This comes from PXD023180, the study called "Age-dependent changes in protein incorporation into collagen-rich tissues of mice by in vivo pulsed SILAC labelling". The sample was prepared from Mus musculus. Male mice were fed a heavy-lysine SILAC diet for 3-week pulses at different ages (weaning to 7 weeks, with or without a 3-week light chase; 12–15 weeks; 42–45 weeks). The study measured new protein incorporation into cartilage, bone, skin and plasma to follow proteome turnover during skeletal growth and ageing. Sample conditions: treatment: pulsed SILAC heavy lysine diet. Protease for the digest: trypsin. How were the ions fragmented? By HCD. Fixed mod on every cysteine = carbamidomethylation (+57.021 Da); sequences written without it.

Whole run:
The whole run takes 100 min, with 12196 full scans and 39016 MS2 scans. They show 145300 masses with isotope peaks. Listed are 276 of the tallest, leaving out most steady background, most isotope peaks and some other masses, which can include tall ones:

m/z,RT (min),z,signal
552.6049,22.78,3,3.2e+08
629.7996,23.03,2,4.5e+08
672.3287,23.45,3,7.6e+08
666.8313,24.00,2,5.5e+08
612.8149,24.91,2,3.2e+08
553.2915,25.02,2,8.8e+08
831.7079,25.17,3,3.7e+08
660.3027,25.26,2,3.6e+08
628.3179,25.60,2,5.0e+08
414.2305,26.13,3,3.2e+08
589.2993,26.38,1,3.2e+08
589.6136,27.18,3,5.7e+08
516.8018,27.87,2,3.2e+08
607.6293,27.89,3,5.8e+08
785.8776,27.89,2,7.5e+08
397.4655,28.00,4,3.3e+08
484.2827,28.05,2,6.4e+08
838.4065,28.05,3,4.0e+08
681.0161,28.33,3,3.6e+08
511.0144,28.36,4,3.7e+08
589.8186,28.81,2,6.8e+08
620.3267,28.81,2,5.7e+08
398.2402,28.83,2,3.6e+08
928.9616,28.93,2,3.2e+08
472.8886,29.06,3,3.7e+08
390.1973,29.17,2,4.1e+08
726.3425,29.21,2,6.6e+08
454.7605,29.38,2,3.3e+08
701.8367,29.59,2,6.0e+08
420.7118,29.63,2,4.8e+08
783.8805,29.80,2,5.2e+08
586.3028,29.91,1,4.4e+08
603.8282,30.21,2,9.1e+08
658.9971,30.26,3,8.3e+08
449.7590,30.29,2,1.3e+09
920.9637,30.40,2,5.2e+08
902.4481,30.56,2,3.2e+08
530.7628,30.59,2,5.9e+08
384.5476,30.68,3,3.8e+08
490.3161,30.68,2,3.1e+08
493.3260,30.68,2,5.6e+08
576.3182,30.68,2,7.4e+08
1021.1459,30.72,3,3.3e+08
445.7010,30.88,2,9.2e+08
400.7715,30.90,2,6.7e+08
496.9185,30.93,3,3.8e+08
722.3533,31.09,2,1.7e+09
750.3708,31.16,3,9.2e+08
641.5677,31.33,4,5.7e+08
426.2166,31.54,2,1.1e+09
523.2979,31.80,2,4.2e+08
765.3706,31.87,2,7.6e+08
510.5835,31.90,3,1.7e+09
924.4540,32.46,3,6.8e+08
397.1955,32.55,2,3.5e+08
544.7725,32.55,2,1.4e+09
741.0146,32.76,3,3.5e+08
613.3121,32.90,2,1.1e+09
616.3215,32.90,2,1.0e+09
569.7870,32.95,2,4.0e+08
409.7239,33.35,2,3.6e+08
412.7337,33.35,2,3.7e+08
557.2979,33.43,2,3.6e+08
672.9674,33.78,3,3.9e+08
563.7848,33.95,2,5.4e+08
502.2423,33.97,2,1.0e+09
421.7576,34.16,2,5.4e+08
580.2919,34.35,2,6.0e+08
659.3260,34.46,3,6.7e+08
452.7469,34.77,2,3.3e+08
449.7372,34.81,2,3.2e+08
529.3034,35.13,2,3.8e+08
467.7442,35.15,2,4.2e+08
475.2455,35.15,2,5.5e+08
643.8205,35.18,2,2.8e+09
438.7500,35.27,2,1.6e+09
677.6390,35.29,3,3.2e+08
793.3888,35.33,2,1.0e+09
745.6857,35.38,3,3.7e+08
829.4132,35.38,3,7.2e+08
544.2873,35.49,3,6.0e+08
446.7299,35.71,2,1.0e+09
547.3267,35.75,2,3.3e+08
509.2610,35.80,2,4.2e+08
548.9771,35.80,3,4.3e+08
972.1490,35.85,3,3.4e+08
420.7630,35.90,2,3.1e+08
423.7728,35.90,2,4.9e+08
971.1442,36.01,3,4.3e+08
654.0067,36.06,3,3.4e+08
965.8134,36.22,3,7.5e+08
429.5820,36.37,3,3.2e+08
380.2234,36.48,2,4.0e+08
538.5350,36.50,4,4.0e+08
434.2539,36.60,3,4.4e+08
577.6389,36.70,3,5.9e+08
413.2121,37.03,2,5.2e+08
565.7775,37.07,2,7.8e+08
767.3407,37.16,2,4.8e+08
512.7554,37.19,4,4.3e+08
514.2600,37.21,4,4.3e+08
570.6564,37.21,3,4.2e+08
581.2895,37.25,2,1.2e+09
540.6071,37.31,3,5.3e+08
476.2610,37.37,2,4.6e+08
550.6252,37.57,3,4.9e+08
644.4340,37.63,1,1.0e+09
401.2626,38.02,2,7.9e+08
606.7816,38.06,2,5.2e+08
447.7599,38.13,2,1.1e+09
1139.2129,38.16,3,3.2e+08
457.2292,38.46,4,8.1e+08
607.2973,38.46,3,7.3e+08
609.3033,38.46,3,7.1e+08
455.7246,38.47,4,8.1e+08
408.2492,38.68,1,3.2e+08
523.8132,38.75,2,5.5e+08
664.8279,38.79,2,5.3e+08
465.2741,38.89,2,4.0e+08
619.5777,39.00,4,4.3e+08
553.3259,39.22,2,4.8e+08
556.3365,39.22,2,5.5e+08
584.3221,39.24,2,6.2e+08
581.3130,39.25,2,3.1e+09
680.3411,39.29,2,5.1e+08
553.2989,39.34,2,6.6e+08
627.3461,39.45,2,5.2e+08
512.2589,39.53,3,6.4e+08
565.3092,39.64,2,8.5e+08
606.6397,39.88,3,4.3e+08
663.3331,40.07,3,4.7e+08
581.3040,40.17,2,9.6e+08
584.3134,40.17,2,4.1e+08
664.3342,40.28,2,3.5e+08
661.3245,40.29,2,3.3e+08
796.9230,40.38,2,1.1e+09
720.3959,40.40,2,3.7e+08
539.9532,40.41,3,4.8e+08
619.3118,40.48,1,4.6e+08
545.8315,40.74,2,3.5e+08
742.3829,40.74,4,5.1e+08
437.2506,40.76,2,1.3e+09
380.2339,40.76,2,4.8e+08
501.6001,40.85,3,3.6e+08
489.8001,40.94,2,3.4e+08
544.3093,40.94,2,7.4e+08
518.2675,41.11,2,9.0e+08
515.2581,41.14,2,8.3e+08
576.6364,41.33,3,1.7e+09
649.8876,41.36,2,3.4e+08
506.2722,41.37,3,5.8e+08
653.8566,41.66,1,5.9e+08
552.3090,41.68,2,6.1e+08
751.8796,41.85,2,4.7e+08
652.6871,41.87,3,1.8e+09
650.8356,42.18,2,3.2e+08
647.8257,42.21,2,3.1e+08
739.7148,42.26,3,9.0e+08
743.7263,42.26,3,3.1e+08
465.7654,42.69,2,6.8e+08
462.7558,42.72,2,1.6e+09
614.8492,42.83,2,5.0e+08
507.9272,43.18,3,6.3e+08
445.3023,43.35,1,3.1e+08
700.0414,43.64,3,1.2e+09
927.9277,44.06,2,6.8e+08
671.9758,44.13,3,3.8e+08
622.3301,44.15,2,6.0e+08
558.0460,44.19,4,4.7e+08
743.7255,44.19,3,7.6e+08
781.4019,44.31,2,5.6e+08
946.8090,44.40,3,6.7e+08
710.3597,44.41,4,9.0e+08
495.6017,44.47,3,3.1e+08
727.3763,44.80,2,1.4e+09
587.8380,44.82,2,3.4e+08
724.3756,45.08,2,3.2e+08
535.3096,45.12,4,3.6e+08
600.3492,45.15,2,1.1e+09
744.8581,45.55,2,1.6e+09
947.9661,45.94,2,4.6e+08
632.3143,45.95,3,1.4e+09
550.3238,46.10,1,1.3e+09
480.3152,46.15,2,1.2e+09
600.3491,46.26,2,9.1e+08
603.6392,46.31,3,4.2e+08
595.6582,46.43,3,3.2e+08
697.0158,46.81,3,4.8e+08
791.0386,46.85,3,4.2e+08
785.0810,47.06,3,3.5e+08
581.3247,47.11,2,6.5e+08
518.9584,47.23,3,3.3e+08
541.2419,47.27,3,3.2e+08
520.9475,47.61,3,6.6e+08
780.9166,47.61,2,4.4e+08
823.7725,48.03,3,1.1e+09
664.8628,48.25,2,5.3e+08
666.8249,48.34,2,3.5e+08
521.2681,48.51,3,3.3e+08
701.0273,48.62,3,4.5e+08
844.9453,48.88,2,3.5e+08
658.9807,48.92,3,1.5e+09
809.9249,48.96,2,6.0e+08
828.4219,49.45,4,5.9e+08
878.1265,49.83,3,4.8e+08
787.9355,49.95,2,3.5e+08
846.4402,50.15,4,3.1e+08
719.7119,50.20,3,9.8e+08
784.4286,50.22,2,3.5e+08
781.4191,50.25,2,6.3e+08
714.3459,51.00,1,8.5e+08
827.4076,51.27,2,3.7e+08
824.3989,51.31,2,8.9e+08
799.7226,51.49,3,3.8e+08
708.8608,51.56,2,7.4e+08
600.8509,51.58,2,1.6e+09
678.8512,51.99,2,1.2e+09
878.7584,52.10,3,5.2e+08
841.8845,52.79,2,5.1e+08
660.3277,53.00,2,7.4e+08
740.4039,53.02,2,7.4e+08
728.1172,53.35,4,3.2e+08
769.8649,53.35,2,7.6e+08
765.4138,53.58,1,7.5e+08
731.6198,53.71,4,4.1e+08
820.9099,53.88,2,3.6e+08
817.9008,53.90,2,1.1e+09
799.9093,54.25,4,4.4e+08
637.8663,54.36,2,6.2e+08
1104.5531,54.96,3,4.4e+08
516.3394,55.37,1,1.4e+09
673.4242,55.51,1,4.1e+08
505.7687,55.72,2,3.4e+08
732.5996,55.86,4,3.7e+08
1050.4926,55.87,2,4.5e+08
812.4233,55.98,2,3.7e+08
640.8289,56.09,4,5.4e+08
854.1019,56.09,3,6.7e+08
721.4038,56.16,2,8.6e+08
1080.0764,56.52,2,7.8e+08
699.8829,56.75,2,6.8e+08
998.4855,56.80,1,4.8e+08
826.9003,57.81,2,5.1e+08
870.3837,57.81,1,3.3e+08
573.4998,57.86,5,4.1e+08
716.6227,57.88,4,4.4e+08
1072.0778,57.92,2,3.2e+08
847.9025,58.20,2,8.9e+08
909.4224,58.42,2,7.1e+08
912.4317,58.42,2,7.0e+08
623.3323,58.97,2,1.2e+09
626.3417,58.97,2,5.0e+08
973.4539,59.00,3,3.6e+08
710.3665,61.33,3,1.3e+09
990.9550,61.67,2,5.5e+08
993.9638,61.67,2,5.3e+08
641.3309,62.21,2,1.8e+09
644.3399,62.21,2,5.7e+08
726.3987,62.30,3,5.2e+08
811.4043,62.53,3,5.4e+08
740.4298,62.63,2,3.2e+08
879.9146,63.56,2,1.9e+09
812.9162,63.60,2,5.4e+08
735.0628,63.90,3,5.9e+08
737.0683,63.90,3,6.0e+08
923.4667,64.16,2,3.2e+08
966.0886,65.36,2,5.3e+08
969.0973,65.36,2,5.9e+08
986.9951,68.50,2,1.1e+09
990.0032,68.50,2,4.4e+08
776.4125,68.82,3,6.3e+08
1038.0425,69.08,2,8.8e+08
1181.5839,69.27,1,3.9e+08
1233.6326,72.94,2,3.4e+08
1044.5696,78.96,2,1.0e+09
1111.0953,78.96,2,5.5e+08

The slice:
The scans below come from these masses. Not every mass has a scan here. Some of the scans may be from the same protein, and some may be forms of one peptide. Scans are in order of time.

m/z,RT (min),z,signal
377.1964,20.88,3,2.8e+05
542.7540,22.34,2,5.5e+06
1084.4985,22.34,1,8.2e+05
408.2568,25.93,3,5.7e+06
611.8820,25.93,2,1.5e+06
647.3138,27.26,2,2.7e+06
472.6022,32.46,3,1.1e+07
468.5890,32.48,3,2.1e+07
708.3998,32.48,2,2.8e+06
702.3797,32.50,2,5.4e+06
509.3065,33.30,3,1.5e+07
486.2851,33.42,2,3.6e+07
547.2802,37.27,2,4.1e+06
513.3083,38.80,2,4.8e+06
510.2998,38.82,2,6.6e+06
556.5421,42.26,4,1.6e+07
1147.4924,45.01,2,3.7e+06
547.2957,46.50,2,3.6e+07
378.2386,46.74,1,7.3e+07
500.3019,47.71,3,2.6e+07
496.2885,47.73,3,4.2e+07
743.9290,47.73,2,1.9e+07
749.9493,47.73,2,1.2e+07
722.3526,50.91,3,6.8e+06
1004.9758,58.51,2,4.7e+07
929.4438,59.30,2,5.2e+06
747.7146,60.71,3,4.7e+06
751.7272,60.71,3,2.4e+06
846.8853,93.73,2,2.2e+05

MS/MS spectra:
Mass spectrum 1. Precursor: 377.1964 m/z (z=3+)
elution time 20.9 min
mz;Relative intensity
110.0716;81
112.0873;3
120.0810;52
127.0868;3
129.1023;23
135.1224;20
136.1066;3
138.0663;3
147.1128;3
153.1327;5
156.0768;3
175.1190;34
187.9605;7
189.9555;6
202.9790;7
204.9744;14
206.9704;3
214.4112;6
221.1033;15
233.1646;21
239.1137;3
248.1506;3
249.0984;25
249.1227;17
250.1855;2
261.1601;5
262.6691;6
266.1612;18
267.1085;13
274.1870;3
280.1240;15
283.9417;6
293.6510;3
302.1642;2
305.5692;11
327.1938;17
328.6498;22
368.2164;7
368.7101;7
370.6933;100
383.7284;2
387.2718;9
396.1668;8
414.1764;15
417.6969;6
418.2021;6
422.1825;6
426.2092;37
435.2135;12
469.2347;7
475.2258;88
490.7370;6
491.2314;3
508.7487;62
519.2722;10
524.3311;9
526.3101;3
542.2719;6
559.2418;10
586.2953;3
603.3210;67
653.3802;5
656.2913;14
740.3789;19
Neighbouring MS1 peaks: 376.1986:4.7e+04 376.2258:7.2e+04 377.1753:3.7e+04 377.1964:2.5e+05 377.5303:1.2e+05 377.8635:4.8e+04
Peak identities: y1 = 175.1190, y3 = 418.2021, y4 = 475.2258, y5 = 603.3210, y5++ = 302.1642, y6 = 740.3789, y6++ = 370.6933, y7++ = 435.2135, y8++ = 508.7487, b2 = 261.1601, y5-NH3 = 586.2953, y5-NH3++ = 293.6510, y7-H2O++ = 426.2092, b8-H2O++ = 469.2347, a2 = 233.1646, internal EH-CO = 239.1137, internal EH-H2O = 249.0984, internal HK = 266.1612, internal EH = 267.1085, internal FEH-H2O = 396.1668, internal FEH = 414.1764, internal FEHK = 542.2719, immonium H = 110.0716, immonium R-NH3 = 112.0873, immonium F = 120.0810
Plausible peptides:
1) IFEHKGNER, 99%

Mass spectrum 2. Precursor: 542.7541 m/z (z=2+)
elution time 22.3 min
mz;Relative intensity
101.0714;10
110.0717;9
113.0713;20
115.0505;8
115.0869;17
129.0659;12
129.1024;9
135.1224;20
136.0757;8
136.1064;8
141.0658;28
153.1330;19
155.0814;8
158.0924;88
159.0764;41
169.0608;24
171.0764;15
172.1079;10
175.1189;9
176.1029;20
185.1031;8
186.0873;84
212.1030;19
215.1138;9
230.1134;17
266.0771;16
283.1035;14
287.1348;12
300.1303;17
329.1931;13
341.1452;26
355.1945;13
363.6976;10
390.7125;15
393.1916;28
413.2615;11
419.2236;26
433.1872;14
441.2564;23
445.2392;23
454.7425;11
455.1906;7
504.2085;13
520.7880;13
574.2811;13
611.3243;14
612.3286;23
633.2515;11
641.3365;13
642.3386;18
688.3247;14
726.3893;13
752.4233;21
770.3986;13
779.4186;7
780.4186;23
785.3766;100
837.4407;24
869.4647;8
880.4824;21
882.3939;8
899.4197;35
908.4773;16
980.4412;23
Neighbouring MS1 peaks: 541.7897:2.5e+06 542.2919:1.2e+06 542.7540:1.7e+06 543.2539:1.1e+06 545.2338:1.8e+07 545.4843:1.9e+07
Peak identities: y1 = 153.1330, y3 = 445.2392, y4 = 574.2811, y5 = 688.3247, y6 = 785.3766, y6++ = 393.1916, y7 = 899.4197, b2 = 186.0873, b3 = 300.1303, y1-H2O = 135.1224, y1-NH3 = 136.1064, y7-NH3 = 882.3939, b2-NH3 = 169.0608, b3-NH3 = 283.1035, a2 = 158.0924, internal PNE = 341.1452, internal NPNE = 455.1906, internal PNEY = 504.2085, internal PNEYE = 633.2515, immonium Y = 136.0757
Plausible peptides:
1) NANPNEYEK(+6), 99%

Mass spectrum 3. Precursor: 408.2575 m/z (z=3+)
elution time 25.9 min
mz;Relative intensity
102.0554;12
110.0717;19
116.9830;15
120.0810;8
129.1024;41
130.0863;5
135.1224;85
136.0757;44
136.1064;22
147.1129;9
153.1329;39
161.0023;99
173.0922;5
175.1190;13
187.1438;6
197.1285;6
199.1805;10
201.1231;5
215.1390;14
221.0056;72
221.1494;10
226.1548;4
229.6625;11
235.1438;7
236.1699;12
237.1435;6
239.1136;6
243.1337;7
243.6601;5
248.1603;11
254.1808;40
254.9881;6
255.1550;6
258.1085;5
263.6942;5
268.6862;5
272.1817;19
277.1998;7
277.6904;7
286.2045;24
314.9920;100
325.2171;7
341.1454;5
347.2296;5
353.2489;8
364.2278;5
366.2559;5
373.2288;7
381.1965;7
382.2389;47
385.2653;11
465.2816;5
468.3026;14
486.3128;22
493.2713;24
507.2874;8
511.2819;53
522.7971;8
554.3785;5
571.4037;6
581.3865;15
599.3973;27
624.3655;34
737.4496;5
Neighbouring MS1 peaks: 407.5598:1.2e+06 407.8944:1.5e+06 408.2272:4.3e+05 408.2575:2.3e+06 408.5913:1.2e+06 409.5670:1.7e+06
Peak identities: y1 = 153.1329, y2 = 254.1808, y3 = 325.2171, y4 = 382.2389, y5 = 511.2819, y6 = 624.3655, y7 = 737.4496, b2 = 272.1817, b3 = 373.2288, b4 = 486.3128, b4++ = 243.6601, b5 = 599.3973, y1-H2O = 135.1224, y1-NH3 = 136.1064, y2-H2O = 236.1699, y4-H2O = 364.2278, y5-H2O = 493.2713, b2-NH3 = 255.1550, b4-H2O = 468.3026, b4-NH3++ = 235.1438, b5-H2O = 581.3865, a5 = 571.4037, internal EGA = 258.1085, internal HTLI = 465.2816, immonium E = 102.0554, immonium H = 110.0717
Plausible peptides:
1) K(+6)HTLIIEGATK(+6), 99%

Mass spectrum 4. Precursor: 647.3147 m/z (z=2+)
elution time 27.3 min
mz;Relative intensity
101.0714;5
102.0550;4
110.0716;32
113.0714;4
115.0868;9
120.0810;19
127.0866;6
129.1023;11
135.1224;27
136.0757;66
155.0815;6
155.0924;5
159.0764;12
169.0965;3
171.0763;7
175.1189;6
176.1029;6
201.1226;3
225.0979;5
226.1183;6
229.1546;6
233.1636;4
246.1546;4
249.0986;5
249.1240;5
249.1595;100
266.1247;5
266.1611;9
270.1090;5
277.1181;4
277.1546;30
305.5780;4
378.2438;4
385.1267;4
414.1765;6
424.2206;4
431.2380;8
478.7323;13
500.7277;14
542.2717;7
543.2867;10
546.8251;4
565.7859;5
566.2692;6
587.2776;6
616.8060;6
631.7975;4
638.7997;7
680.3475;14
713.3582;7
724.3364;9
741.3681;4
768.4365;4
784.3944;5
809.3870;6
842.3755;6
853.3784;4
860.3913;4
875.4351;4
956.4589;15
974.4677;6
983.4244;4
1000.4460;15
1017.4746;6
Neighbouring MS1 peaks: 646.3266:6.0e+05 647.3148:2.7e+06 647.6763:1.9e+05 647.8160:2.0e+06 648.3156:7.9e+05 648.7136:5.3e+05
Peak identities: y1 = 176.1029, y6 = 741.3681, y8 = 1017.4746, y9++ = 565.7859, b2 = 277.1546, b3 = 424.2206, b7 = 875.4351, y1-NH3 = 159.0764, y5-NH3 = 587.2776, y6-NH3 = 724.3364, y7-NH3 = 853.3784, y8-NH3 = 1000.4460, y8-NH3++ = 500.7277, a2 = 249.1595, p-NH3++ = 638.7997, internal FE-CO = 249.1240, internal HK = 266.1611, internal FE = 277.1181, internal FEH = 414.1765, internal FEHK = 542.2717, immonium E = 102.0550, immonium H = 110.0716, immonium F = 120.0810, immonium Y = 136.0757
Plausible peptides:
1) YIFEHKGNER(cit), 90%
2) YIFEHKGN(deam)ER, 5%
Localization is not certain.

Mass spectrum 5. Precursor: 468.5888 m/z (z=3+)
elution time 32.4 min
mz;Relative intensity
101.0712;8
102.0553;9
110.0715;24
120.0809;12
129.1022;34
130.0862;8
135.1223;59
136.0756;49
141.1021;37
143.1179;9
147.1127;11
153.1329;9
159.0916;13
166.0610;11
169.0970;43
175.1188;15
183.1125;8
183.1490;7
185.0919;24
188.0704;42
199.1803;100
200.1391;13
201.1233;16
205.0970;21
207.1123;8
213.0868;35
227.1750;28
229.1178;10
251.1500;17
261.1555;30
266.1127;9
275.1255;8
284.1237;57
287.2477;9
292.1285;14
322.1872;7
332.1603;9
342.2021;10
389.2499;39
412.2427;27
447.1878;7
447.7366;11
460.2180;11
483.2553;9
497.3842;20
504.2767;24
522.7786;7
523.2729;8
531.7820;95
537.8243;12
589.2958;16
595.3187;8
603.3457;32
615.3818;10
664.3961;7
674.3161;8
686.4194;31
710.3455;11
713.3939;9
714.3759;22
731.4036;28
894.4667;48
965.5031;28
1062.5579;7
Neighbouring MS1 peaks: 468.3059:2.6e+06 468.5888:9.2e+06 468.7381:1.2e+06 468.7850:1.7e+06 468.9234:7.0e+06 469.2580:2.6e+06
Peak identities: y1 = 147.1127, y3 = 261.1555, y4 = 389.2499, y5 = 504.2767, y6 = 603.3457, y7 = 731.4036, y8 = 894.4667, y8++ = 447.7366, y9 = 965.5031, y9++ = 483.2553, y10 = 1062.5579, y10++ = 531.7820, y11++ = 589.2958, b2 = 227.1750, b3 = 342.2021, y1-H2O = 129.1022, y1-NH3 = 130.0862, y7-H2O = 713.3939, y7-NH3 = 714.3759, y10-H2O++ = 522.7786, y10-NH3++ = 523.2729, a2 = 199.1803, internal PA-CO = 141.1021, internal PA = 169.0970, internal DP-CO = 185.0919, internal LD-CO = 201.1233, internal DP = 213.0868, internal LD = 229.1178, internal DPA = 284.1237, internal YQ = 292.1285, internal PAY = 332.1603, internal DPAY = 447.1878, internal PAYQ = 460.2180, internal PAYQVD = 674.3161, immonium Q = 101.0712, immonium Y = 136.0756
Plausible peptides:
1) ILDPAYQVDKGGK, 99%

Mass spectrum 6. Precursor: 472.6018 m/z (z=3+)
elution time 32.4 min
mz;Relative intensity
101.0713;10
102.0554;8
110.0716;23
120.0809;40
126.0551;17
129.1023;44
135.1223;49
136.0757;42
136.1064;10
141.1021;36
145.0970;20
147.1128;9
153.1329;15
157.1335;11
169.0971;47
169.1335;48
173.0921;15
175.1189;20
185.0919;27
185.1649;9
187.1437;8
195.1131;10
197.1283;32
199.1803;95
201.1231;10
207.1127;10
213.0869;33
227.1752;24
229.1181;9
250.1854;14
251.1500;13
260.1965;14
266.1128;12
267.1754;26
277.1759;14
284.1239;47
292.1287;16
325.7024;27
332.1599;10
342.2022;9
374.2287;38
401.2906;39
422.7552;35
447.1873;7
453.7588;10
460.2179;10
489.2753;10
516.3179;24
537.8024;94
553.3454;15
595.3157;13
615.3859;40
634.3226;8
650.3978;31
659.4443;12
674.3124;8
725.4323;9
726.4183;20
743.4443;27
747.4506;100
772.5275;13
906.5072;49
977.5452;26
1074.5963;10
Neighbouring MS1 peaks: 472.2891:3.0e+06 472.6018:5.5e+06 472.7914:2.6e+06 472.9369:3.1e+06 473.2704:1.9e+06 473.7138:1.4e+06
Relative to scan 5, the neutral mass is about 12.04 Da heavier. Recurring here: scan 5's b2 and b3. Moved by the same mass: scan 5's y4 to 401.2906, y5 to 516.3179, y6 to 615.3859, y7 to 743.4443, y8 to 906.5072.
Peak identities: y1 = 153.1329, y3 = 267.1754, y4 = 401.2906, y5 = 516.3179, y6 = 615.3859, y7 = 743.4443, y8 = 906.5072, y8++ = 453.7588, y9 = 977.5452, y9++ = 489.2753, y10 = 1074.5963, y10++ = 537.8024, y11++ = 595.3157, b2 = 227.1752, b3 = 342.2022, y1-H2O = 135.1223, y1-NH3 = 136.1064, y7-H2O = 725.4323, y7-NH3 = 726.4183, a2 = 199.1803, internal DPA = 284.1239, internal PAY = 332.1599, internal DPAY = 447.1873, internal PAYQ = 460.2179, internal PAYQVD = 674.3124, immonium Q = 101.0713, immonium Y = 136.0757
Plausible peptides:
1) ILDPAYQVDK(+6)GGK(+6), 99%

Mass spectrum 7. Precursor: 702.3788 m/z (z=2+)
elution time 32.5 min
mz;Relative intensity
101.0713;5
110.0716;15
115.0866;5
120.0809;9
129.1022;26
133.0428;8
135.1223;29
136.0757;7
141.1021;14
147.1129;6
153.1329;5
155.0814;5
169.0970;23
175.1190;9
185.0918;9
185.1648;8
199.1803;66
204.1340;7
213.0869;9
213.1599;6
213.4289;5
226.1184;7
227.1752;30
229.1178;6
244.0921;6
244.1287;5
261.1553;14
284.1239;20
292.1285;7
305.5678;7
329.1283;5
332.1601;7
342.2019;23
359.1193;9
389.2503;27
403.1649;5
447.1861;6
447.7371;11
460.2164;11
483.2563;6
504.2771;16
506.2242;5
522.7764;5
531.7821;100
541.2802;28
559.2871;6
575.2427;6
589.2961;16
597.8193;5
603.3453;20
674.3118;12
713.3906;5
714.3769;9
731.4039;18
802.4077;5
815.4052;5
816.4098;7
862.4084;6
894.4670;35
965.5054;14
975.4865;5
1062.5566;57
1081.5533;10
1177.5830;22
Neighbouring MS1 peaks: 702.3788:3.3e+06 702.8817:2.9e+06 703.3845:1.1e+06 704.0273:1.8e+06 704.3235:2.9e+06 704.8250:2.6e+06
The same neutral mass as scan 5, at another charge and at about the same time. Shared peaks include that scan's y7, y8, y8++, y9, y9++, y10, y10++ and y11++.
Peak identities: y1 = 147.1129, y2 = 204.1340, y3 = 261.1553, y4 = 389.2503, y5 = 504.2771, y6 = 603.3453, y7 = 731.4039, y8 = 894.4670, y8++ = 447.7371, y9 = 965.5054, y9++ = 483.2563, y10 = 1062.5566, y10++ = 531.7821, y11 = 1177.5830, y11++ = 589.2961, b2 = 227.1752, b3 = 342.2019, y1-H2O = 129.1022, y3-NH3 = 244.1287, y7-H2O = 713.3906, y7-NH3 = 714.3769, y10-H2O++ = 522.7764, a2 = 199.1803, internal PA-CO = 141.1021, internal PA = 169.0970, internal DP-CO = 185.0918, internal DP = 213.0869, internal LD = 229.1178, internal DPA = 284.1239, internal YQ = 292.1285, internal PAY = 332.1601, internal DPAY = 447.1861, internal PAYQ = 460.2164, internal YQVD = 506.2242, internal PAYQV = 559.2871, internal PAYQVD = 674.3118, immonium Q = 101.0713, immonium Y = 136.0757
Plausible peptides:
1) ILDPAYQVDKGGK, 99%

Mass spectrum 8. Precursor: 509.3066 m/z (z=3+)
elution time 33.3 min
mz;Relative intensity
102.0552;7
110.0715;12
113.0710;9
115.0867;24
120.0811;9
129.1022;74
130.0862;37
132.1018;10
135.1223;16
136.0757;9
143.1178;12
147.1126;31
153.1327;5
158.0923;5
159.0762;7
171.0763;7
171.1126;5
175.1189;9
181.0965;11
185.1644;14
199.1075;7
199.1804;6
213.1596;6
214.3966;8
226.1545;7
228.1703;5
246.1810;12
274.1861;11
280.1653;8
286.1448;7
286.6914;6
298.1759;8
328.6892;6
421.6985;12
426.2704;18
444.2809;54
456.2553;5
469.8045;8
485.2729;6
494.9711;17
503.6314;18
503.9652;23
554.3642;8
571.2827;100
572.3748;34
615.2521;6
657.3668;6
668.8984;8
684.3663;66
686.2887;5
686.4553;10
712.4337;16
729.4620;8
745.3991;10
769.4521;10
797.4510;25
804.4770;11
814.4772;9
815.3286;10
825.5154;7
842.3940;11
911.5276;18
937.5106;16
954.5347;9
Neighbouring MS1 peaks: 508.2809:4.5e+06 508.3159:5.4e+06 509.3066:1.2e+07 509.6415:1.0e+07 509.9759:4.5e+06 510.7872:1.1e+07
Peak identities: y1 = 147.1126, y2 = 246.1810, y4 = 444.2809, y5 = 572.3748, y5++ = 286.6914, y6 = 729.4620, b4 = 456.2553, b5 = 571.2827, b5++ = 286.1448, b6 = 684.3663, b7 = 797.4510, b8 = 954.5347, y1-H2O = 129.1022, y1-NH3 = 130.0862, y2-H2O = 228.1703, y4-H2O = 426.2704, y5-H2O = 554.3642, y6-NH3 = 712.4337, y7-NH3 = 825.5154, y8-NH3++ = 469.8045, b8-NH3 = 937.5106, a7 = 769.4521, p-NH3+++ = 503.6314, internal PT-CO = 171.1126, internal PT-H2O = 181.0965, internal PT = 199.1075, internal KP = 226.1545, internal PTV-H2O = 280.1653, internal PTV = 298.1759, immonium E = 102.0552, p-NH3+++ iso1 = 503.9652
Plausible peptides:
1) VRAEDLLR(cit)KPTVK, 90%

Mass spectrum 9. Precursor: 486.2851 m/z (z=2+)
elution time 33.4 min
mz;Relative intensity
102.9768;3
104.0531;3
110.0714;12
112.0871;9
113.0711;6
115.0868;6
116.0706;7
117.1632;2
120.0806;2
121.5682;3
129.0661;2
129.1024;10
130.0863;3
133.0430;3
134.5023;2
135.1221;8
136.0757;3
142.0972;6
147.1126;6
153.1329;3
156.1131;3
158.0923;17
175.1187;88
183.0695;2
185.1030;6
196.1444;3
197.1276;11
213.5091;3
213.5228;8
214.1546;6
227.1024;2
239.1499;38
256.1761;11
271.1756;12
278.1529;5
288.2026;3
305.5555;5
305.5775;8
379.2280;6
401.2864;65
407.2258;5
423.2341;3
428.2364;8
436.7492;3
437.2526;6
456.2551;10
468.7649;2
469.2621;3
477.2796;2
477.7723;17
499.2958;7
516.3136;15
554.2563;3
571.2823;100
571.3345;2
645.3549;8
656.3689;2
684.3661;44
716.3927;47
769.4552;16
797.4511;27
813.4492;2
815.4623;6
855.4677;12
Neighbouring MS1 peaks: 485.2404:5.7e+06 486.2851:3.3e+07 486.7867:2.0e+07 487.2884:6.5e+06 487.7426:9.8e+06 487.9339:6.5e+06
Against scan 8, this peptide measures about 554.34 Da lighter. Recurring here: scan 8's b4, b5, b6 and b7. Moved by the same mass: that scan's y6 to 175.1187 (y1 here).
Peak identities: y1 = 175.1187, y2 = 288.2026, y3 = 401.2864, y4 = 516.3136, y5 = 645.3549, y6 = 716.3927, y7++ = 436.7492, b2 = 256.1761, b4 = 456.2551, b5 = 571.2823, b6 = 684.3661, b7 = 797.4511, y1-NH3 = 158.0923, y2-NH3 = 271.1756, y7-NH3 = 855.4677, y7-NH3++ = 428.2364, b2-NH3 = 239.1499, b5-NH3 = 554.2563, a6 = 656.3689, a7 = 769.4552, p-H2O++ = 477.2796, p-NH3++ = 477.7723, immonium R-NH3 = 112.0871
Plausible peptides:
1) VRAEDLLR, 99%

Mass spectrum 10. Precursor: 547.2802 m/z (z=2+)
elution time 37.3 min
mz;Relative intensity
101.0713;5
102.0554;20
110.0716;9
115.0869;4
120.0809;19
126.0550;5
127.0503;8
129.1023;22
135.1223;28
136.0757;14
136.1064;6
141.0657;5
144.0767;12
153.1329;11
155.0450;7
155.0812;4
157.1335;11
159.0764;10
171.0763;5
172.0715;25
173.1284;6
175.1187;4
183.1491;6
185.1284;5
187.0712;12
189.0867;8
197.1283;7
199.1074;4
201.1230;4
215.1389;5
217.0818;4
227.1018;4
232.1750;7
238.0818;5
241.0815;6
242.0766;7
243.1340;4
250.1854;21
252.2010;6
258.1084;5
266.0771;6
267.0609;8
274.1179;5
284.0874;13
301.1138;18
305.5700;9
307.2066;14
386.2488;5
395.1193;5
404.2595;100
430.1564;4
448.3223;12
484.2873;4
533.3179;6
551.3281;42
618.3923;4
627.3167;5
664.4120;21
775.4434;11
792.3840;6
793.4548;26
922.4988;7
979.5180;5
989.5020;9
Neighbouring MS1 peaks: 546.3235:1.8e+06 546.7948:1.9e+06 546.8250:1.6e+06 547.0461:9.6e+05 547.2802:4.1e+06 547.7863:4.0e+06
Peak identities: y1 = 153.1329, y2 = 250.1854, y3 = 307.2066, y4 = 404.2595, y5 = 551.3281, y6 = 664.4120, y7 = 793.4548, y8 = 922.4988, y9 = 979.5180, b2 = 172.0715, b3 = 301.1138, b4 = 430.1564, y1-H2O = 135.1223, y1-NH3 = 136.1064, y2-H2O = 232.1750, y4-H2O = 386.2488, y7-H2O = 775.4434, b2-NH3 = 155.0450, b3-NH3 = 284.0874, a2 = 144.0767, internal PG = 155.0812, internal GE-CO = 159.0764, internal GE = 187.0712, internal EI-CO = 215.1389, internal EI = 243.1340, immonium E = 102.0554, immonium F = 120.0809
Plausible peptides:
1) NGEEIFPGPK(+6), 90%

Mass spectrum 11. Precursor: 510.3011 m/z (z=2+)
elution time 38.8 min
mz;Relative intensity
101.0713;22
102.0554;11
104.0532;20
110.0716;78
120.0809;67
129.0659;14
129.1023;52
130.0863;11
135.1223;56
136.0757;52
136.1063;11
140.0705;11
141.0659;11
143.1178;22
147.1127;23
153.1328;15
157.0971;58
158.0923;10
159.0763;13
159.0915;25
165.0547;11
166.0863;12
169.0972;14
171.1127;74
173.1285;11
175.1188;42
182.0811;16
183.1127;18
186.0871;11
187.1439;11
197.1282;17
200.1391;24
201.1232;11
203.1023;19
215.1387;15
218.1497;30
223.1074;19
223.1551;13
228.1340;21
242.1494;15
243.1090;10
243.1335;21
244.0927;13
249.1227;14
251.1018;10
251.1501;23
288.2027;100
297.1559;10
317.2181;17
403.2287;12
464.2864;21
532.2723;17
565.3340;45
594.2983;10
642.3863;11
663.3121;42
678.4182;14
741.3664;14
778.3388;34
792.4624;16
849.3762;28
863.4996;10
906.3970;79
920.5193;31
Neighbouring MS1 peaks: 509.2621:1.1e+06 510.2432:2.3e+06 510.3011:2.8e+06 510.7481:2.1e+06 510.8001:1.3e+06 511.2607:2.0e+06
Peak identities: y1 = 147.1127, y2 = 218.1497, y3 = 317.2181, y4 = 464.2864, y5 = 565.3340, y6 = 678.4182, y7 = 792.4624, y8 = 863.4996, y9 = 920.5193, b2 = 157.0971, b3 = 228.1340, y1-NH3 = 130.0863, y2-NH3 = 201.1232, a2 = 129.1023, a3 = 200.1391, internal GAN = 243.1090, immonium F = 120.0809
Plausible peptides:
1) VGANITFVAK, 90%

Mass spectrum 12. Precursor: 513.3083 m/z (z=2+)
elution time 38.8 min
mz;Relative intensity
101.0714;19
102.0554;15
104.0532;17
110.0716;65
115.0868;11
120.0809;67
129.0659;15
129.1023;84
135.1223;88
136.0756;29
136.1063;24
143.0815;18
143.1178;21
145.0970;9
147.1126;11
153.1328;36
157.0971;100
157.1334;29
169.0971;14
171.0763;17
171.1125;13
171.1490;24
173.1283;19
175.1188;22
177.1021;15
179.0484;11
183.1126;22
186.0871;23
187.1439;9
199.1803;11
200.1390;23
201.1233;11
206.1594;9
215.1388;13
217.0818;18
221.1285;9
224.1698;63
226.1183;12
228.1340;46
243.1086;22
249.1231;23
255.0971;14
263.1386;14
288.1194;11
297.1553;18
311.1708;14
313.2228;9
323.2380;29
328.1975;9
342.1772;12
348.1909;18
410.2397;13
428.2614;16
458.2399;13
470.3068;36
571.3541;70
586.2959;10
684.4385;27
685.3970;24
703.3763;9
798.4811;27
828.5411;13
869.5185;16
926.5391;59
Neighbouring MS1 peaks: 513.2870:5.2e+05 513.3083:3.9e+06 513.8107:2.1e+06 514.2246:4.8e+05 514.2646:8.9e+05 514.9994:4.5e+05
Against scan 11, the neutral mass is about 6.01 Da heavier. The peaks in common include that scan's b2 and b3. Moved by the same mass: scan 11's y1 to 153.1328, y2 to 224.1698, y3 to 323.2380, y4 to 470.3068, y5 to 571.3541.
Peak identities: y1 = 153.1328, y2 = 224.1698, y3 = 323.2380, y4 = 470.3068, y5 = 571.3541, y6 = 684.4385, y7 = 798.4811, y8 = 869.5185, y9 = 926.5391, b2 = 157.0971, b3 = 228.1340, b4 = 342.1772, b7 = 703.3763, y1-H2O = 135.1223, y1-NH3 = 136.1063, y2-H2O = 206.1594, a2 = 129.1023, a3 = 200.1390, internal GA-CO = 101.0714, internal GA = 129.0659, internal VA-CO = 143.1178, internal VA = 171.1125, internal AN = 186.0871, internal IT-CO = 187.1439, internal IT = 215.1388, internal TF-CO = 221.1285, internal GAN = 243.1086, internal TF = 249.1231, internal TFV = 348.1909, immonium F = 120.0809
Plausible peptides:
1) VGANITFVAK(+6), 99%

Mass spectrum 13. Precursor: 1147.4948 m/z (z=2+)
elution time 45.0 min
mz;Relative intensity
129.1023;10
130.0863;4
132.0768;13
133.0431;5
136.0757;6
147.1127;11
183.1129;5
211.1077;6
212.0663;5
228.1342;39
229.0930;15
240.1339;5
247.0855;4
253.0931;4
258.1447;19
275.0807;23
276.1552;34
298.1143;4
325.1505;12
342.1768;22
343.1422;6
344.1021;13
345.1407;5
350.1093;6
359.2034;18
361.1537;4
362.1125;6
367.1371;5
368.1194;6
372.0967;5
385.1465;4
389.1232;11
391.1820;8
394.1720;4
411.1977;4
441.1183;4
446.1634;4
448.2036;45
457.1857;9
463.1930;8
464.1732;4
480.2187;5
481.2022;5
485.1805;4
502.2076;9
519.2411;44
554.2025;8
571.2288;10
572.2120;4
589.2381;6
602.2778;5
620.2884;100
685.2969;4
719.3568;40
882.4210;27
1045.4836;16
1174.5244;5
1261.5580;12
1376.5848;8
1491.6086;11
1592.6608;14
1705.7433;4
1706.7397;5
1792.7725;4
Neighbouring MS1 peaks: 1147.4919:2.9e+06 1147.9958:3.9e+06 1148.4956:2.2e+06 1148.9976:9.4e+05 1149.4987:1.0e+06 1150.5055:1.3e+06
Peak identities: y1 = 147.1127, y2 = 276.1552, y3 = 391.1820, y4 = 448.2036, y5 = 519.2411, y6 = 620.2884, y7 = 719.3568, y8 = 882.4210, y9 = 1045.4836, y10 = 1174.5244, y11 = 1261.5580, y12 = 1376.5848, y13 = 1491.6086, y14 = 1592.6608, y15 = 1705.7433, y16 = 1792.7725, b2 = 228.1342, b3 = 342.1768, b4 = 502.2076, b5 = 589.2381, y1-H2O = 129.1023, y1-NH3 = 130.0863, y2-H2O = 258.1447, y6-H2O = 602.2778, b2-NH3 = 211.1077, b3-NH3 = 325.1505, b4-NH3 = 485.1805, b5-H2O = 571.2288, b5-NH3 = 572.2120, b6-NH3 = 685.2969, internal NN = 229.0930, internal NC-CO = 247.0855, internal NC = 275.0807, internal CSL-H2O = 343.1422, internal NCS-H2O = 344.1021, internal TAGD = 345.1407, internal CSL = 361.1537, internal NCS = 362.1125, internal NNC = 389.1232, immonium C(cam) = 133.0431, immonium Y = 136.0757, y15 iso1 = 1706.7397
Plausible peptides:
1) INNCSLTDDSEYYVTAGDEK, 99%

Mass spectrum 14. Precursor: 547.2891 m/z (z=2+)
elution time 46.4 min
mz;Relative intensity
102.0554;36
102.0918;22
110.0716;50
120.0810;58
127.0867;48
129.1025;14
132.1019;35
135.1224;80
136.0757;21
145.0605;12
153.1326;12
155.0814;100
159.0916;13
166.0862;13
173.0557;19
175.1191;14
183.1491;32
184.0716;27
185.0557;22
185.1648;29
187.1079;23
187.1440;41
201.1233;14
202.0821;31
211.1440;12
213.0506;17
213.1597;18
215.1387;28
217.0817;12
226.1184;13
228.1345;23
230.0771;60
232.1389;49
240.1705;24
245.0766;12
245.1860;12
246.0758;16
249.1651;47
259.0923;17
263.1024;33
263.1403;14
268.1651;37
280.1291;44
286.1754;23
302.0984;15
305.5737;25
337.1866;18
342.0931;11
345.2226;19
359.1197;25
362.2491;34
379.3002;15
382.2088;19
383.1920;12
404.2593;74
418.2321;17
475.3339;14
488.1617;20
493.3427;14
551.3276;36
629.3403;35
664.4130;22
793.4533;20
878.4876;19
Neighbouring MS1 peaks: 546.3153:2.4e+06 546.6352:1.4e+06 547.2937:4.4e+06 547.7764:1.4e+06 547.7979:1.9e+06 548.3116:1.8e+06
The same precursor as scan 10, but 9 min later. Shared peaks include scan 10's y1, y4, y5, y6 and y7.
Peak identities: y1 = 153.1326, y4 = 404.2593, y5 = 551.3276, y6 = 664.4130, y7 = 793.4533, y1-H2O = 135.1224, immonium E = 102.0554, immonium F = 120.0810
Plausible peptides:
1) NGEEIFPGPK(+6), 75%

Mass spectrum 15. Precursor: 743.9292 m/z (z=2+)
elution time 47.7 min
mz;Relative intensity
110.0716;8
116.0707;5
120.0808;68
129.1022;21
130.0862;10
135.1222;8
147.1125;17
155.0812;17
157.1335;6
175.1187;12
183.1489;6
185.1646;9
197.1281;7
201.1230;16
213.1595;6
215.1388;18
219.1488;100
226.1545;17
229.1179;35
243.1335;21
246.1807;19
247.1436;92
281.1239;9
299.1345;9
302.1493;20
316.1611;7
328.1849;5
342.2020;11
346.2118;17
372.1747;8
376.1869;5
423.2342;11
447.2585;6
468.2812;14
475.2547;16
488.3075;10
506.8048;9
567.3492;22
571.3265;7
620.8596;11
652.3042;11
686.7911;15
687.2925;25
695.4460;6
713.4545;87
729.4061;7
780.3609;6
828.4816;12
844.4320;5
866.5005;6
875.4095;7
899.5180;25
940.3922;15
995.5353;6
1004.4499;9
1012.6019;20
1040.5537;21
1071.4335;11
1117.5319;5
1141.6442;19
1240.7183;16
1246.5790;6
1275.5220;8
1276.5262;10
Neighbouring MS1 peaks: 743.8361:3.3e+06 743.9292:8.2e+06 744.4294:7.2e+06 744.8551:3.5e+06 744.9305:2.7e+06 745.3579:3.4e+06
Peak identities: y1 = 147.1125, y2 = 246.1807, y4 = 488.3075, y6 = 713.4545, y7 = 828.4816, y8 = 899.5180, y9 = 1012.6019, y9++ = 506.8048, y10 = 1141.6442, y10++ = 571.3265, y11 = 1240.7183, y11++ = 620.8596, b2 = 247.1436, b3 = 346.2118, b4 = 475.2547, y1-H2O = 129.1022, y1-NH3 = 130.0862, y6-H2O = 695.4460, a2 = 219.1488, a4 = 447.2585, internal VE-CO = 201.1230, internal PK = 226.1545, internal VE = 229.1179, internal VVE = 328.1849, internal VEL = 342.2020, internal PKLE = 468.2812, internal PKLEV = 567.3492, immonium F = 120.0808
Plausible peptides:
1) FVVELADPKLEVK, 99%
Likely also present: IEELEEEIEAER, 2+, precursor 744.85. Ions: y1 = 175.1187, b2 = 243.1335, b3 = 372.1747, y7 = 875.4095, y8 = 1004.4499, y9 = 1117.5319, y10 = 1246.5790

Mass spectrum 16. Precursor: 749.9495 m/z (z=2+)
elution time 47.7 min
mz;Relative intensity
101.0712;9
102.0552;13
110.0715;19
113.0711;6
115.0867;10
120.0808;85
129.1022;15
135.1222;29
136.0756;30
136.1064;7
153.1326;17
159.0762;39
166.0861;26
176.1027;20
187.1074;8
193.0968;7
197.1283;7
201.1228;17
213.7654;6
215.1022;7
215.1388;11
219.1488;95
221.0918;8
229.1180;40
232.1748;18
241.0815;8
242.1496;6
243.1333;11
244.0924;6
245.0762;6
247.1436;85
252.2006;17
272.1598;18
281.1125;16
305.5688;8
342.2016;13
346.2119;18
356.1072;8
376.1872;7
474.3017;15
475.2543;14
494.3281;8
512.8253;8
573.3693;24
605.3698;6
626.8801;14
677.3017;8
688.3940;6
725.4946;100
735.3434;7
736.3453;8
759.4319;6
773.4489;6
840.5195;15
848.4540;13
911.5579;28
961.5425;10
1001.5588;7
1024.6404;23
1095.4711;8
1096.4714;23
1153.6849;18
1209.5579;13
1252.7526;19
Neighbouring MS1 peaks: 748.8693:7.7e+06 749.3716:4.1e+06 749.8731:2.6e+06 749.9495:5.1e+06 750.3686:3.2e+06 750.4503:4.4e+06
Against scan 15, this peptide measures about 12.04 Da heavier. The peaks in common include scan 15's b2, b3 and b4. Moved by the same mass, divided by the ion's charge: that scan's y6 to 725.4946, y7 to 840.5195, y8 to 911.5579, y9 to 1024.6404, y9++ to 512.8253.
Peak identities: y1 = 153.1326, y2 = 252.2006, y4 = 494.3281, y6 = 725.4946, y7 = 840.5195, y8 = 911.5579, y9 = 1024.6404, y9++ = 512.8253, y10 = 1153.6849, y11 = 1252.7526, y11++ = 626.8801, b2 = 247.1436, b3 = 346.2119, b4 = 475.2543, y1-H2O = 135.1222, y1-NH3 = 136.1064, a2 = 219.1488, internal VE-CO = 201.1228, internal EL-CO = 215.1388, internal VE = 229.1180, internal PK(+6) = 232.1748, internal EL = 243.1333, internal VEL = 342.2016, internal PK(+6)LE = 474.3017, internal PK(+6)LEV = 573.3693, immonium E = 102.0552, immonium F = 120.0808
Plausible peptides:
1) FVVELADPK(+6)LEVK(+6), 99%

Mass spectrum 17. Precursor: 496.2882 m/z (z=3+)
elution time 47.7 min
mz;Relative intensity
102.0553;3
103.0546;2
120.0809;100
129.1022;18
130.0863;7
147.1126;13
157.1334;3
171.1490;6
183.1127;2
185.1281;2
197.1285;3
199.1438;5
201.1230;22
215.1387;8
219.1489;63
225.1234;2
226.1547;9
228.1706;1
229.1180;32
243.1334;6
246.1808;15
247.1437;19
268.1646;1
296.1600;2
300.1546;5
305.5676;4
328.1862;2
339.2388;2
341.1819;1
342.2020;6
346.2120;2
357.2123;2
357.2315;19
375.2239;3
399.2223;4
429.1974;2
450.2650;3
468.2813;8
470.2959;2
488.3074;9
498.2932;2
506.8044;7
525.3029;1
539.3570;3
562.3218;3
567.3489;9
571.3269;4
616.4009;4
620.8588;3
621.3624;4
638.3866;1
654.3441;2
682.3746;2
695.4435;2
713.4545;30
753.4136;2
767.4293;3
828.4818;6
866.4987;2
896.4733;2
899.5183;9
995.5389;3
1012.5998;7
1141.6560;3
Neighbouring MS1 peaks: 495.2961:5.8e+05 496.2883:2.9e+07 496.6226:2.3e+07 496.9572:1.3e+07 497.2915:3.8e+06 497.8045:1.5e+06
Same neutral mass as scan 15, in a different charge state and at about the same time. Recurring here: that scan's y4, y6, y7, y8, y9, y9++, y10++ and y11++.
Peak identities: y1 = 147.1126, y2 = 246.1808, y3 = 375.2239, y4 = 488.3074, y5 = 616.4009, y6 = 713.4545, y6++ = 357.2315, y7 = 828.4818, y8 = 899.5183, y8++ = 450.2650, y9 = 1012.5998, y9++ = 506.8044, y10++ = 571.3269, y11++ = 620.8588, b2 = 247.1437, b3 = 346.2120, y1-H2O = 129.1022, y1-NH3 = 130.0863, y2-H2O = 228.1706, y3-H2O = 357.2123, y4-H2O = 470.2959, y6-H2O = 695.4435, y9-NH3++ = 498.2932, y10-H2O++ = 562.3218, a2 = 219.1489, internal LA-CO = 157.1334, internal VV-CO = 171.1490, internal LA = 185.1281, internal VV = 199.1438, internal VE-CO = 201.1230, internal EL-CO = 215.1387, internal EL-H2O = 225.1234, internal PK = 226.1547, internal VE = 229.1180, internal EL = 243.1334, internal LAD = 300.1546, internal VVE = 328.1862, internal PKL = 339.2388, internal DPK = 341.1819, internal VEL = 342.2020, internal ELAD = 429.1974, internal PKLE = 468.2813, internal PKLEV = 567.3489, immonium E = 102.0553, immonium F = 120.0809, y11++ iso1 = 621.3624
Plausible peptides:
1) FVVELADPKLEVK, 99%

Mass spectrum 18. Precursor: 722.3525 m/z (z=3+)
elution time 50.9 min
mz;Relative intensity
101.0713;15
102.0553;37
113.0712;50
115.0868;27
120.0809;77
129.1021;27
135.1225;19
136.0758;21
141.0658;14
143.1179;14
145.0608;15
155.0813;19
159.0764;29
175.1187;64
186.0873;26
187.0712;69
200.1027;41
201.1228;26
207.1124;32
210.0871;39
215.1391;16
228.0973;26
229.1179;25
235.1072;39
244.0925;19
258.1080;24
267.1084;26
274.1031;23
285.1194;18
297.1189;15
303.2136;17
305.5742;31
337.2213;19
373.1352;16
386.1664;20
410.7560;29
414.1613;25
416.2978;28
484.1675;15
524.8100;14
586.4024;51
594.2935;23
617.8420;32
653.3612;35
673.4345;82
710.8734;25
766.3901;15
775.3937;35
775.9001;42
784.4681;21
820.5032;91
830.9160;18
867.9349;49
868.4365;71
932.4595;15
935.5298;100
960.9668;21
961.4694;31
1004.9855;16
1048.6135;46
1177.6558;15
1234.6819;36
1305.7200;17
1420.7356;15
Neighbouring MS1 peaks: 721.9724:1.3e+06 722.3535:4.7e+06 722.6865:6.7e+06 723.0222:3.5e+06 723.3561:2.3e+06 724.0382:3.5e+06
Peak identities: y1 = 175.1187, y2 = 303.2136, y3 = 416.2978, y5 = 586.4024, y6 = 673.4345, y6++ = 337.2213, y7 = 820.5032, y7++ = 410.7560, y8 = 935.5298, y9 = 1048.6135, y9++ = 524.8100, y10 = 1177.6558, y11 = 1234.6819, y11++ = 617.8420, y12 = 1305.7200, y12++ = 653.3612, y13 = 1420.7356, y13++ = 710.8734, y14++ = 775.3937, y16++ = 867.9349, y17++ = 932.4595, y18++ = 960.9668, y14-H2O++ = 766.3901, y15-NH3++ = 830.9160, b2-NH3 = 228.0973, b3-NH3 = 285.1194, b4-NH3 = 414.1613, internal SG = 145.0608, internal GE-CO = 159.0764, internal GQ = 186.0873, internal GE = 187.0712, internal LD-CO = 201.1228, internal FS-CO = 207.1124, internal LD = 229.1179, internal FS = 235.1072, internal GEG = 244.0925, internal QE = 258.1080, internal SGE = 274.1031, internal QED = 373.1352, immonium Q = 101.0713, immonium E = 102.0553, immonium F = 120.0809, y14++ iso1 = 775.9001, y16++ iso1 = 868.4365, y18++ iso1 = 961.4694
Plausible peptides:
1) R(cit)SGEGQEDAGELDFSGLLKR, 99%

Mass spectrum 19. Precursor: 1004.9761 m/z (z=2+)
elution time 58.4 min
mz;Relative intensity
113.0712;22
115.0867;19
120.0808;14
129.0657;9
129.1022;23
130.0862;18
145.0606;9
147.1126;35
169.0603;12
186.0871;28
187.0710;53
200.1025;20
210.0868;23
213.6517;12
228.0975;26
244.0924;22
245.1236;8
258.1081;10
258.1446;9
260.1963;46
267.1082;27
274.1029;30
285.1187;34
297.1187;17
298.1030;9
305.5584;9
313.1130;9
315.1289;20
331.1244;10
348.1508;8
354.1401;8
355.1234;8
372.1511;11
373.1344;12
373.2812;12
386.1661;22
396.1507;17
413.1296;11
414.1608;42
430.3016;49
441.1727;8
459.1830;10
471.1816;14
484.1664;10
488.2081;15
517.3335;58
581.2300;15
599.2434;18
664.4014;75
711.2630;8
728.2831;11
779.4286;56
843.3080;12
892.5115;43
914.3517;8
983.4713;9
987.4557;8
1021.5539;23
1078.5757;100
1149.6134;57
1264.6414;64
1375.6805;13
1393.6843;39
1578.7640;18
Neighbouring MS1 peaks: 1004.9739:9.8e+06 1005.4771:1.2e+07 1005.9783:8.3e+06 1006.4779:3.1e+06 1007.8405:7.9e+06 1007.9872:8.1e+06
Relative to scan 18, this peptide measures about 156.10 Da lighter. Moved by the same mass: that scan's y2 to 147.1126 (y1 here), y3 to 260.1963 (y2 here), y5 to 430.3016 (y4 here), y6 to 517.3335 (y5 here), y7 to 664.4014 (y6 here).
Peak identities: y1 = 147.1126, y2 = 260.1963, y3 = 373.2812, y4 = 430.3016, y5 = 517.3335, y6 = 664.4014, y7 = 779.4286, y8 = 892.5115, y9 = 1021.5539, y10 = 1078.5757, y11 = 1149.6134, y12 = 1264.6414, y13 = 1393.6843, y15 = 1578.7640, b2 = 245.1236, b5 = 488.2081, y1-H2O = 129.1022, y1-NH3 = 130.0862, y13-H2O = 1375.6805, b2-NH3 = 228.0975, b3-NH3 = 285.1187, b4-NH3 = 414.1608, b5-NH3 = 471.1816, b6-NH3 = 599.2434, b7-NH3 = 728.2831, b8-NH3 = 843.3080, b9-NH3 = 914.3517, internal AG = 129.0657, internal SG = 145.0606, internal GE-H2O = 169.0603, internal GQ = 186.0871, internal GE = 187.0710, internal GEG = 244.0924, internal QE = 258.1081, internal SGL = 258.1446, internal SGE = 274.1029, internal EGQ-H2O = 297.1187, internal EGQ = 315.1289, internal SGEG = 331.1244, internal QED-H2O = 355.1234, internal GEGQ = 372.1511, internal QED = 373.1344, immonium F = 120.0808
Plausible peptides:
1) R(cit)SGEGQEDAGELDFSGLLK, 90%

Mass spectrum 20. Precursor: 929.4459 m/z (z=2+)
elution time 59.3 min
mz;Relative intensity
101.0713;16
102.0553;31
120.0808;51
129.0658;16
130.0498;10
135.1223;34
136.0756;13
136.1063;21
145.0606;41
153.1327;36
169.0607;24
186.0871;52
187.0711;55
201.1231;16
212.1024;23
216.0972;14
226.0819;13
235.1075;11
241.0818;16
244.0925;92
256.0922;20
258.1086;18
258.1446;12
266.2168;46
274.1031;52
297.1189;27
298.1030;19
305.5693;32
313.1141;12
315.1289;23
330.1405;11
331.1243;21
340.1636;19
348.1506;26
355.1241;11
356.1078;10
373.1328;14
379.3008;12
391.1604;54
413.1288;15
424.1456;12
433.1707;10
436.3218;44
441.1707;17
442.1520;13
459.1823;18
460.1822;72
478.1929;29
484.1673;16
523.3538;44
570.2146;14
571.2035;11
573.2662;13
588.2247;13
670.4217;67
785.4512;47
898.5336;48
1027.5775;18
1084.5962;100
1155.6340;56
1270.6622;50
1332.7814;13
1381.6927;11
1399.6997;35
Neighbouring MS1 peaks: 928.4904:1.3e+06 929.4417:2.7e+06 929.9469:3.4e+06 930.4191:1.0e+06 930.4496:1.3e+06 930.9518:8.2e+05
Peak identities: y1 = 153.1327, y2 = 266.2168, y3 = 379.3008, y4 = 436.3218, y5 = 523.3538, y6 = 670.4217, y7 = 785.4512, y8 = 898.5336, y9 = 1027.5775, y10 = 1084.5962, y11 = 1155.6340, y12 = 1270.6622, y13 = 1399.6997, b2 = 145.0606, b3 = 274.1031, b4 = 331.1243, b5 = 459.1823, b6 = 588.2247, y1-H2O = 135.1223, y1-NH3 = 136.1063, y13-H2O = 1381.6927, b3-H2O = 256.0922, b4-H2O = 313.1141, b5-H2O = 441.1707, b5-NH3 = 442.1520, b6-H2O = 570.2146, b6-NH3 = 571.2035, internal AG = 129.0658, internal GE-H2O = 169.0607, internal GQ = 186.0871, internal GE = 187.0711, internal GEG-H2O = 226.0819, internal FS = 235.1075, internal GEG = 244.0925, internal QE = 258.1086, internal SGL = 258.1446, internal EGQ-H2O = 297.1189, internal EGQ = 315.1289, internal QED-H2O = 355.1241, internal QED = 373.1328, immonium Q = 101.0713, immonium E = 102.0553, immonium F = 120.0808
Plausible peptides:
1) SGEGQEDAGELDFSGLLK(+6), 99%

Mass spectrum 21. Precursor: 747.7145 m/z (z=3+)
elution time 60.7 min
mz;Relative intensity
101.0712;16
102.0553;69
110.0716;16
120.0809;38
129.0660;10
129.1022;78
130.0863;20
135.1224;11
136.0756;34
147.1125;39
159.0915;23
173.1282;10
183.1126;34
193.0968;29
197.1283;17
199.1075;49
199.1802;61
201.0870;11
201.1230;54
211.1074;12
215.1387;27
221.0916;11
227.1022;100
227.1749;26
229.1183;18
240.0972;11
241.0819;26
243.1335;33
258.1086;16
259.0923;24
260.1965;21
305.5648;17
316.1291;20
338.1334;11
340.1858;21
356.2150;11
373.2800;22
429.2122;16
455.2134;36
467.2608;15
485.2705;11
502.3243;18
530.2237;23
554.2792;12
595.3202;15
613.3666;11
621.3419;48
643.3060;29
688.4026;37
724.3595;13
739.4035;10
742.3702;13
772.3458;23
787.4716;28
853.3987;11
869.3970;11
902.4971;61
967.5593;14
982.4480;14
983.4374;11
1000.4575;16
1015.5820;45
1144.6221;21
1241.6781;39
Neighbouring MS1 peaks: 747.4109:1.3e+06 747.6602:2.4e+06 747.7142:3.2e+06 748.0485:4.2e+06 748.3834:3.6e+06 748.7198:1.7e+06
Peak identities: y1 = 147.1125, y2 = 260.1965, y3 = 373.2800, y4 = 502.3243, y5 = 688.4026, y6 = 787.4716, y7 = 902.4971, y8 = 1015.5820, y9 = 1144.6221, y10 = 1241.6781, y10++ = 621.3419, b2 = 229.1183, b4 = 485.2705, b6 = 742.3702, b8 = 1000.4575, y1-H2O = 129.1022, y1-NH3 = 130.0863, b2-H2O = 211.1074, b3-NH3 = 340.1858, b4-H2O = 467.2608, b5-H2O = 595.3202, b6-H2O = 724.3595, b7-H2O = 853.3987, b8-H2O = 982.4480, b8-NH3 = 983.4374, a1 = 102.0553, a2 = 201.1230, internal EP-CO = 199.1075, internal LL-CO = 199.1802, internal EI-CO = 215.1387, internal EP = 227.1022, internal LL = 227.1749, internal QE-H2O = 240.0972, internal EE-H2O = 241.0819, internal EI = 243.1335, internal QE = 258.1086, internal EE = 259.0923, internal WE = 316.1291, internal ELL = 356.2150, internal WEL = 429.2122, internal PEID = 455.2134, internal DVWE = 530.2237, internal PEIDV = 554.2792, immonium Q = 101.0712, immonium W = 159.0915
Plausible peptides:
1) EVKQQEEEPEIDVWELLK, 99%

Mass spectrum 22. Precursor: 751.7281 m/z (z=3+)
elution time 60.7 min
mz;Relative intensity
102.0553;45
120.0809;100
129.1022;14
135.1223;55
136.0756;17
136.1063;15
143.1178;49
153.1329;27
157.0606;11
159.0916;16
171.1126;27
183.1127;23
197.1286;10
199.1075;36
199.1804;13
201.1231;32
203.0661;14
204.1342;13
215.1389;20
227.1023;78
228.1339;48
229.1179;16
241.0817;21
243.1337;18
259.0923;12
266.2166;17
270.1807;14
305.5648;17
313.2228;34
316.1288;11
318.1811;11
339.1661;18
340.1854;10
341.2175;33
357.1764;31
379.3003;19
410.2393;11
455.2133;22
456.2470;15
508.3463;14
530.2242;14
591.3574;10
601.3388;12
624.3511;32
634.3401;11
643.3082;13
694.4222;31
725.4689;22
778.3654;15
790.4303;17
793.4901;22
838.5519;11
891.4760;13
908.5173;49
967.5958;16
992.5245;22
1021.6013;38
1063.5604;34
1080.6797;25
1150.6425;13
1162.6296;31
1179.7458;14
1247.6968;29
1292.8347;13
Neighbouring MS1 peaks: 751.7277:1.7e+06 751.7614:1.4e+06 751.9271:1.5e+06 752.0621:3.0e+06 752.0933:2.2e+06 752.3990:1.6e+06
Peak identities: y1 = 153.1329, y2 = 266.2166, y3 = 379.3003, y4 = 508.3463, y5 = 694.4222, y6 = 793.4901, y7 = 908.5173, y8 = 1021.6013, y9 = 1150.6425, y10 = 1247.6968, y10++ = 624.3511, b2 = 229.1179, y1-H2O = 135.1223, y1-NH3 = 136.1063, b5-H2O = 601.3388, a1 = 102.0553, a2 = 201.1231, internal PEI = 340.1854, internal PEID = 455.2133, internal DVWE = 530.2242, immonium W = 159.0916
Plausible peptides:
1) EVK(+6)QQEEEPEIDVWELLK(+6), 98%

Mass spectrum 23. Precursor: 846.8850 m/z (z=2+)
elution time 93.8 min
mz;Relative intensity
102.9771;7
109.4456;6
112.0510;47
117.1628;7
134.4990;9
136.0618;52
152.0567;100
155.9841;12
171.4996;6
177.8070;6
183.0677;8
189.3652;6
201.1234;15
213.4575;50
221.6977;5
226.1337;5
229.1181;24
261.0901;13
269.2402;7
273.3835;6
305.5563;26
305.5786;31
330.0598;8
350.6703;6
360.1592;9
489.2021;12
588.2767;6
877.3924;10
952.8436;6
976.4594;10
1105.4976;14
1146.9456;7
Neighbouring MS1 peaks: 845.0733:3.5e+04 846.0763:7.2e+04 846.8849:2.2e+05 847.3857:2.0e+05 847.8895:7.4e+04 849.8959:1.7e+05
Peak identities: y8 = 877.3924, y9 = 976.4594, y10 = 1105.4976, b2 = 229.1181, b3 = 360.1592, b4 = 489.2021, b5 = 588.2767, a2 = 201.1234
Plausible peptides:
1) VEMEVEVSEDDANVK, 90%

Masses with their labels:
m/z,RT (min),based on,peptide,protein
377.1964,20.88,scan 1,IFEHKGNER,Mybpc1
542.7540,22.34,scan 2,NANPNEYEK(+6),Mybpc1
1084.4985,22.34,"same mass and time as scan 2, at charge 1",NANPNEYEK(+6),Mybpc1
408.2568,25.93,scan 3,K(+6)HTLIIEGATK(+6),Mybpc1
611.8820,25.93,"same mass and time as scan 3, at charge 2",K(+6)HTLIIEGATK(+6),Mybpc1
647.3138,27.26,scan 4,YIFEHKGNER(cit) (site uncertain),Mybpc1
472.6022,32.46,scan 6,ILDPAYQVDK(+6)GGK(+6),Mybpc1
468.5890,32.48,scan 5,ILDPAYQVDKGGK,Mybpc1
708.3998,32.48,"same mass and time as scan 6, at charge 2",ILDPAYQVDK(+6)GGK(+6),Mybpc1
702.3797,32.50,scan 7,ILDPAYQVDKGGK,Mybpc1
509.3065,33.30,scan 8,VRAEDLLR(cit)KPTVK,Mybpc1
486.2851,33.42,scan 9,VRAEDLLR,Mybpc1
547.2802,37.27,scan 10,NGEEIFPGPK(+6),Mybpc1
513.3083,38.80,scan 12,VGANITFVAK(+6),Mybpc1
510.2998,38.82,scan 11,VGANITFVAK,Mybpc1
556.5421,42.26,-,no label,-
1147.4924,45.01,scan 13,INNCSLTDDSEYYVTAGDEK,Mybpc1
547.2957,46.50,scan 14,NGEEIFPGPK(+6) (uncertain),"Mybpc1, if the peptide is right"
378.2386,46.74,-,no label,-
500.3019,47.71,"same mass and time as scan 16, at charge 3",FVVELADPK(+6)LEVK(+6),Mybpc1
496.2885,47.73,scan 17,FVVELADPKLEVK,Mybpc1
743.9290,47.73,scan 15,FVVELADPKLEVK,Mybpc1
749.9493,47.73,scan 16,FVVELADPK(+6)LEVK(+6),Mybpc1
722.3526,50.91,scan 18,R(cit)SGEGQEDAGELDFSGLLKR,Mybpc1
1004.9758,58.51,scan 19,R(cit)SGEGQEDAGELDFSGLLK,Mybpc1
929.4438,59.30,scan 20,SGEGQEDAGELDFSGLLK(+6),Mybpc1
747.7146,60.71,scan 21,EVKQQEEEPEIDVWELLK,Mybpc1
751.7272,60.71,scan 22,EVK(+6)QQEEEPEIDVWELLK(+6),Mybpc1
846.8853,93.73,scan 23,VEMEVEVSEDDANVK,Mybpc1

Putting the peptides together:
- Scans 1, 2, 3, 4, 5, 6, 7, 8, 9, 10, 11, 12, 13, 15, 16, 17, 18, 19, 20, 21, 22 and 23: 16 peptides of Myosin-binding protein C, slow-type (Mybpc1, A0A571BEN1). These scans cover residues 58-80, 164-183, 185-211, 244-256, 259-271, 285-294, 298-317, 346-360, 364-373 and 384-394 of its 1139 residues. Scan 14 may belong here too.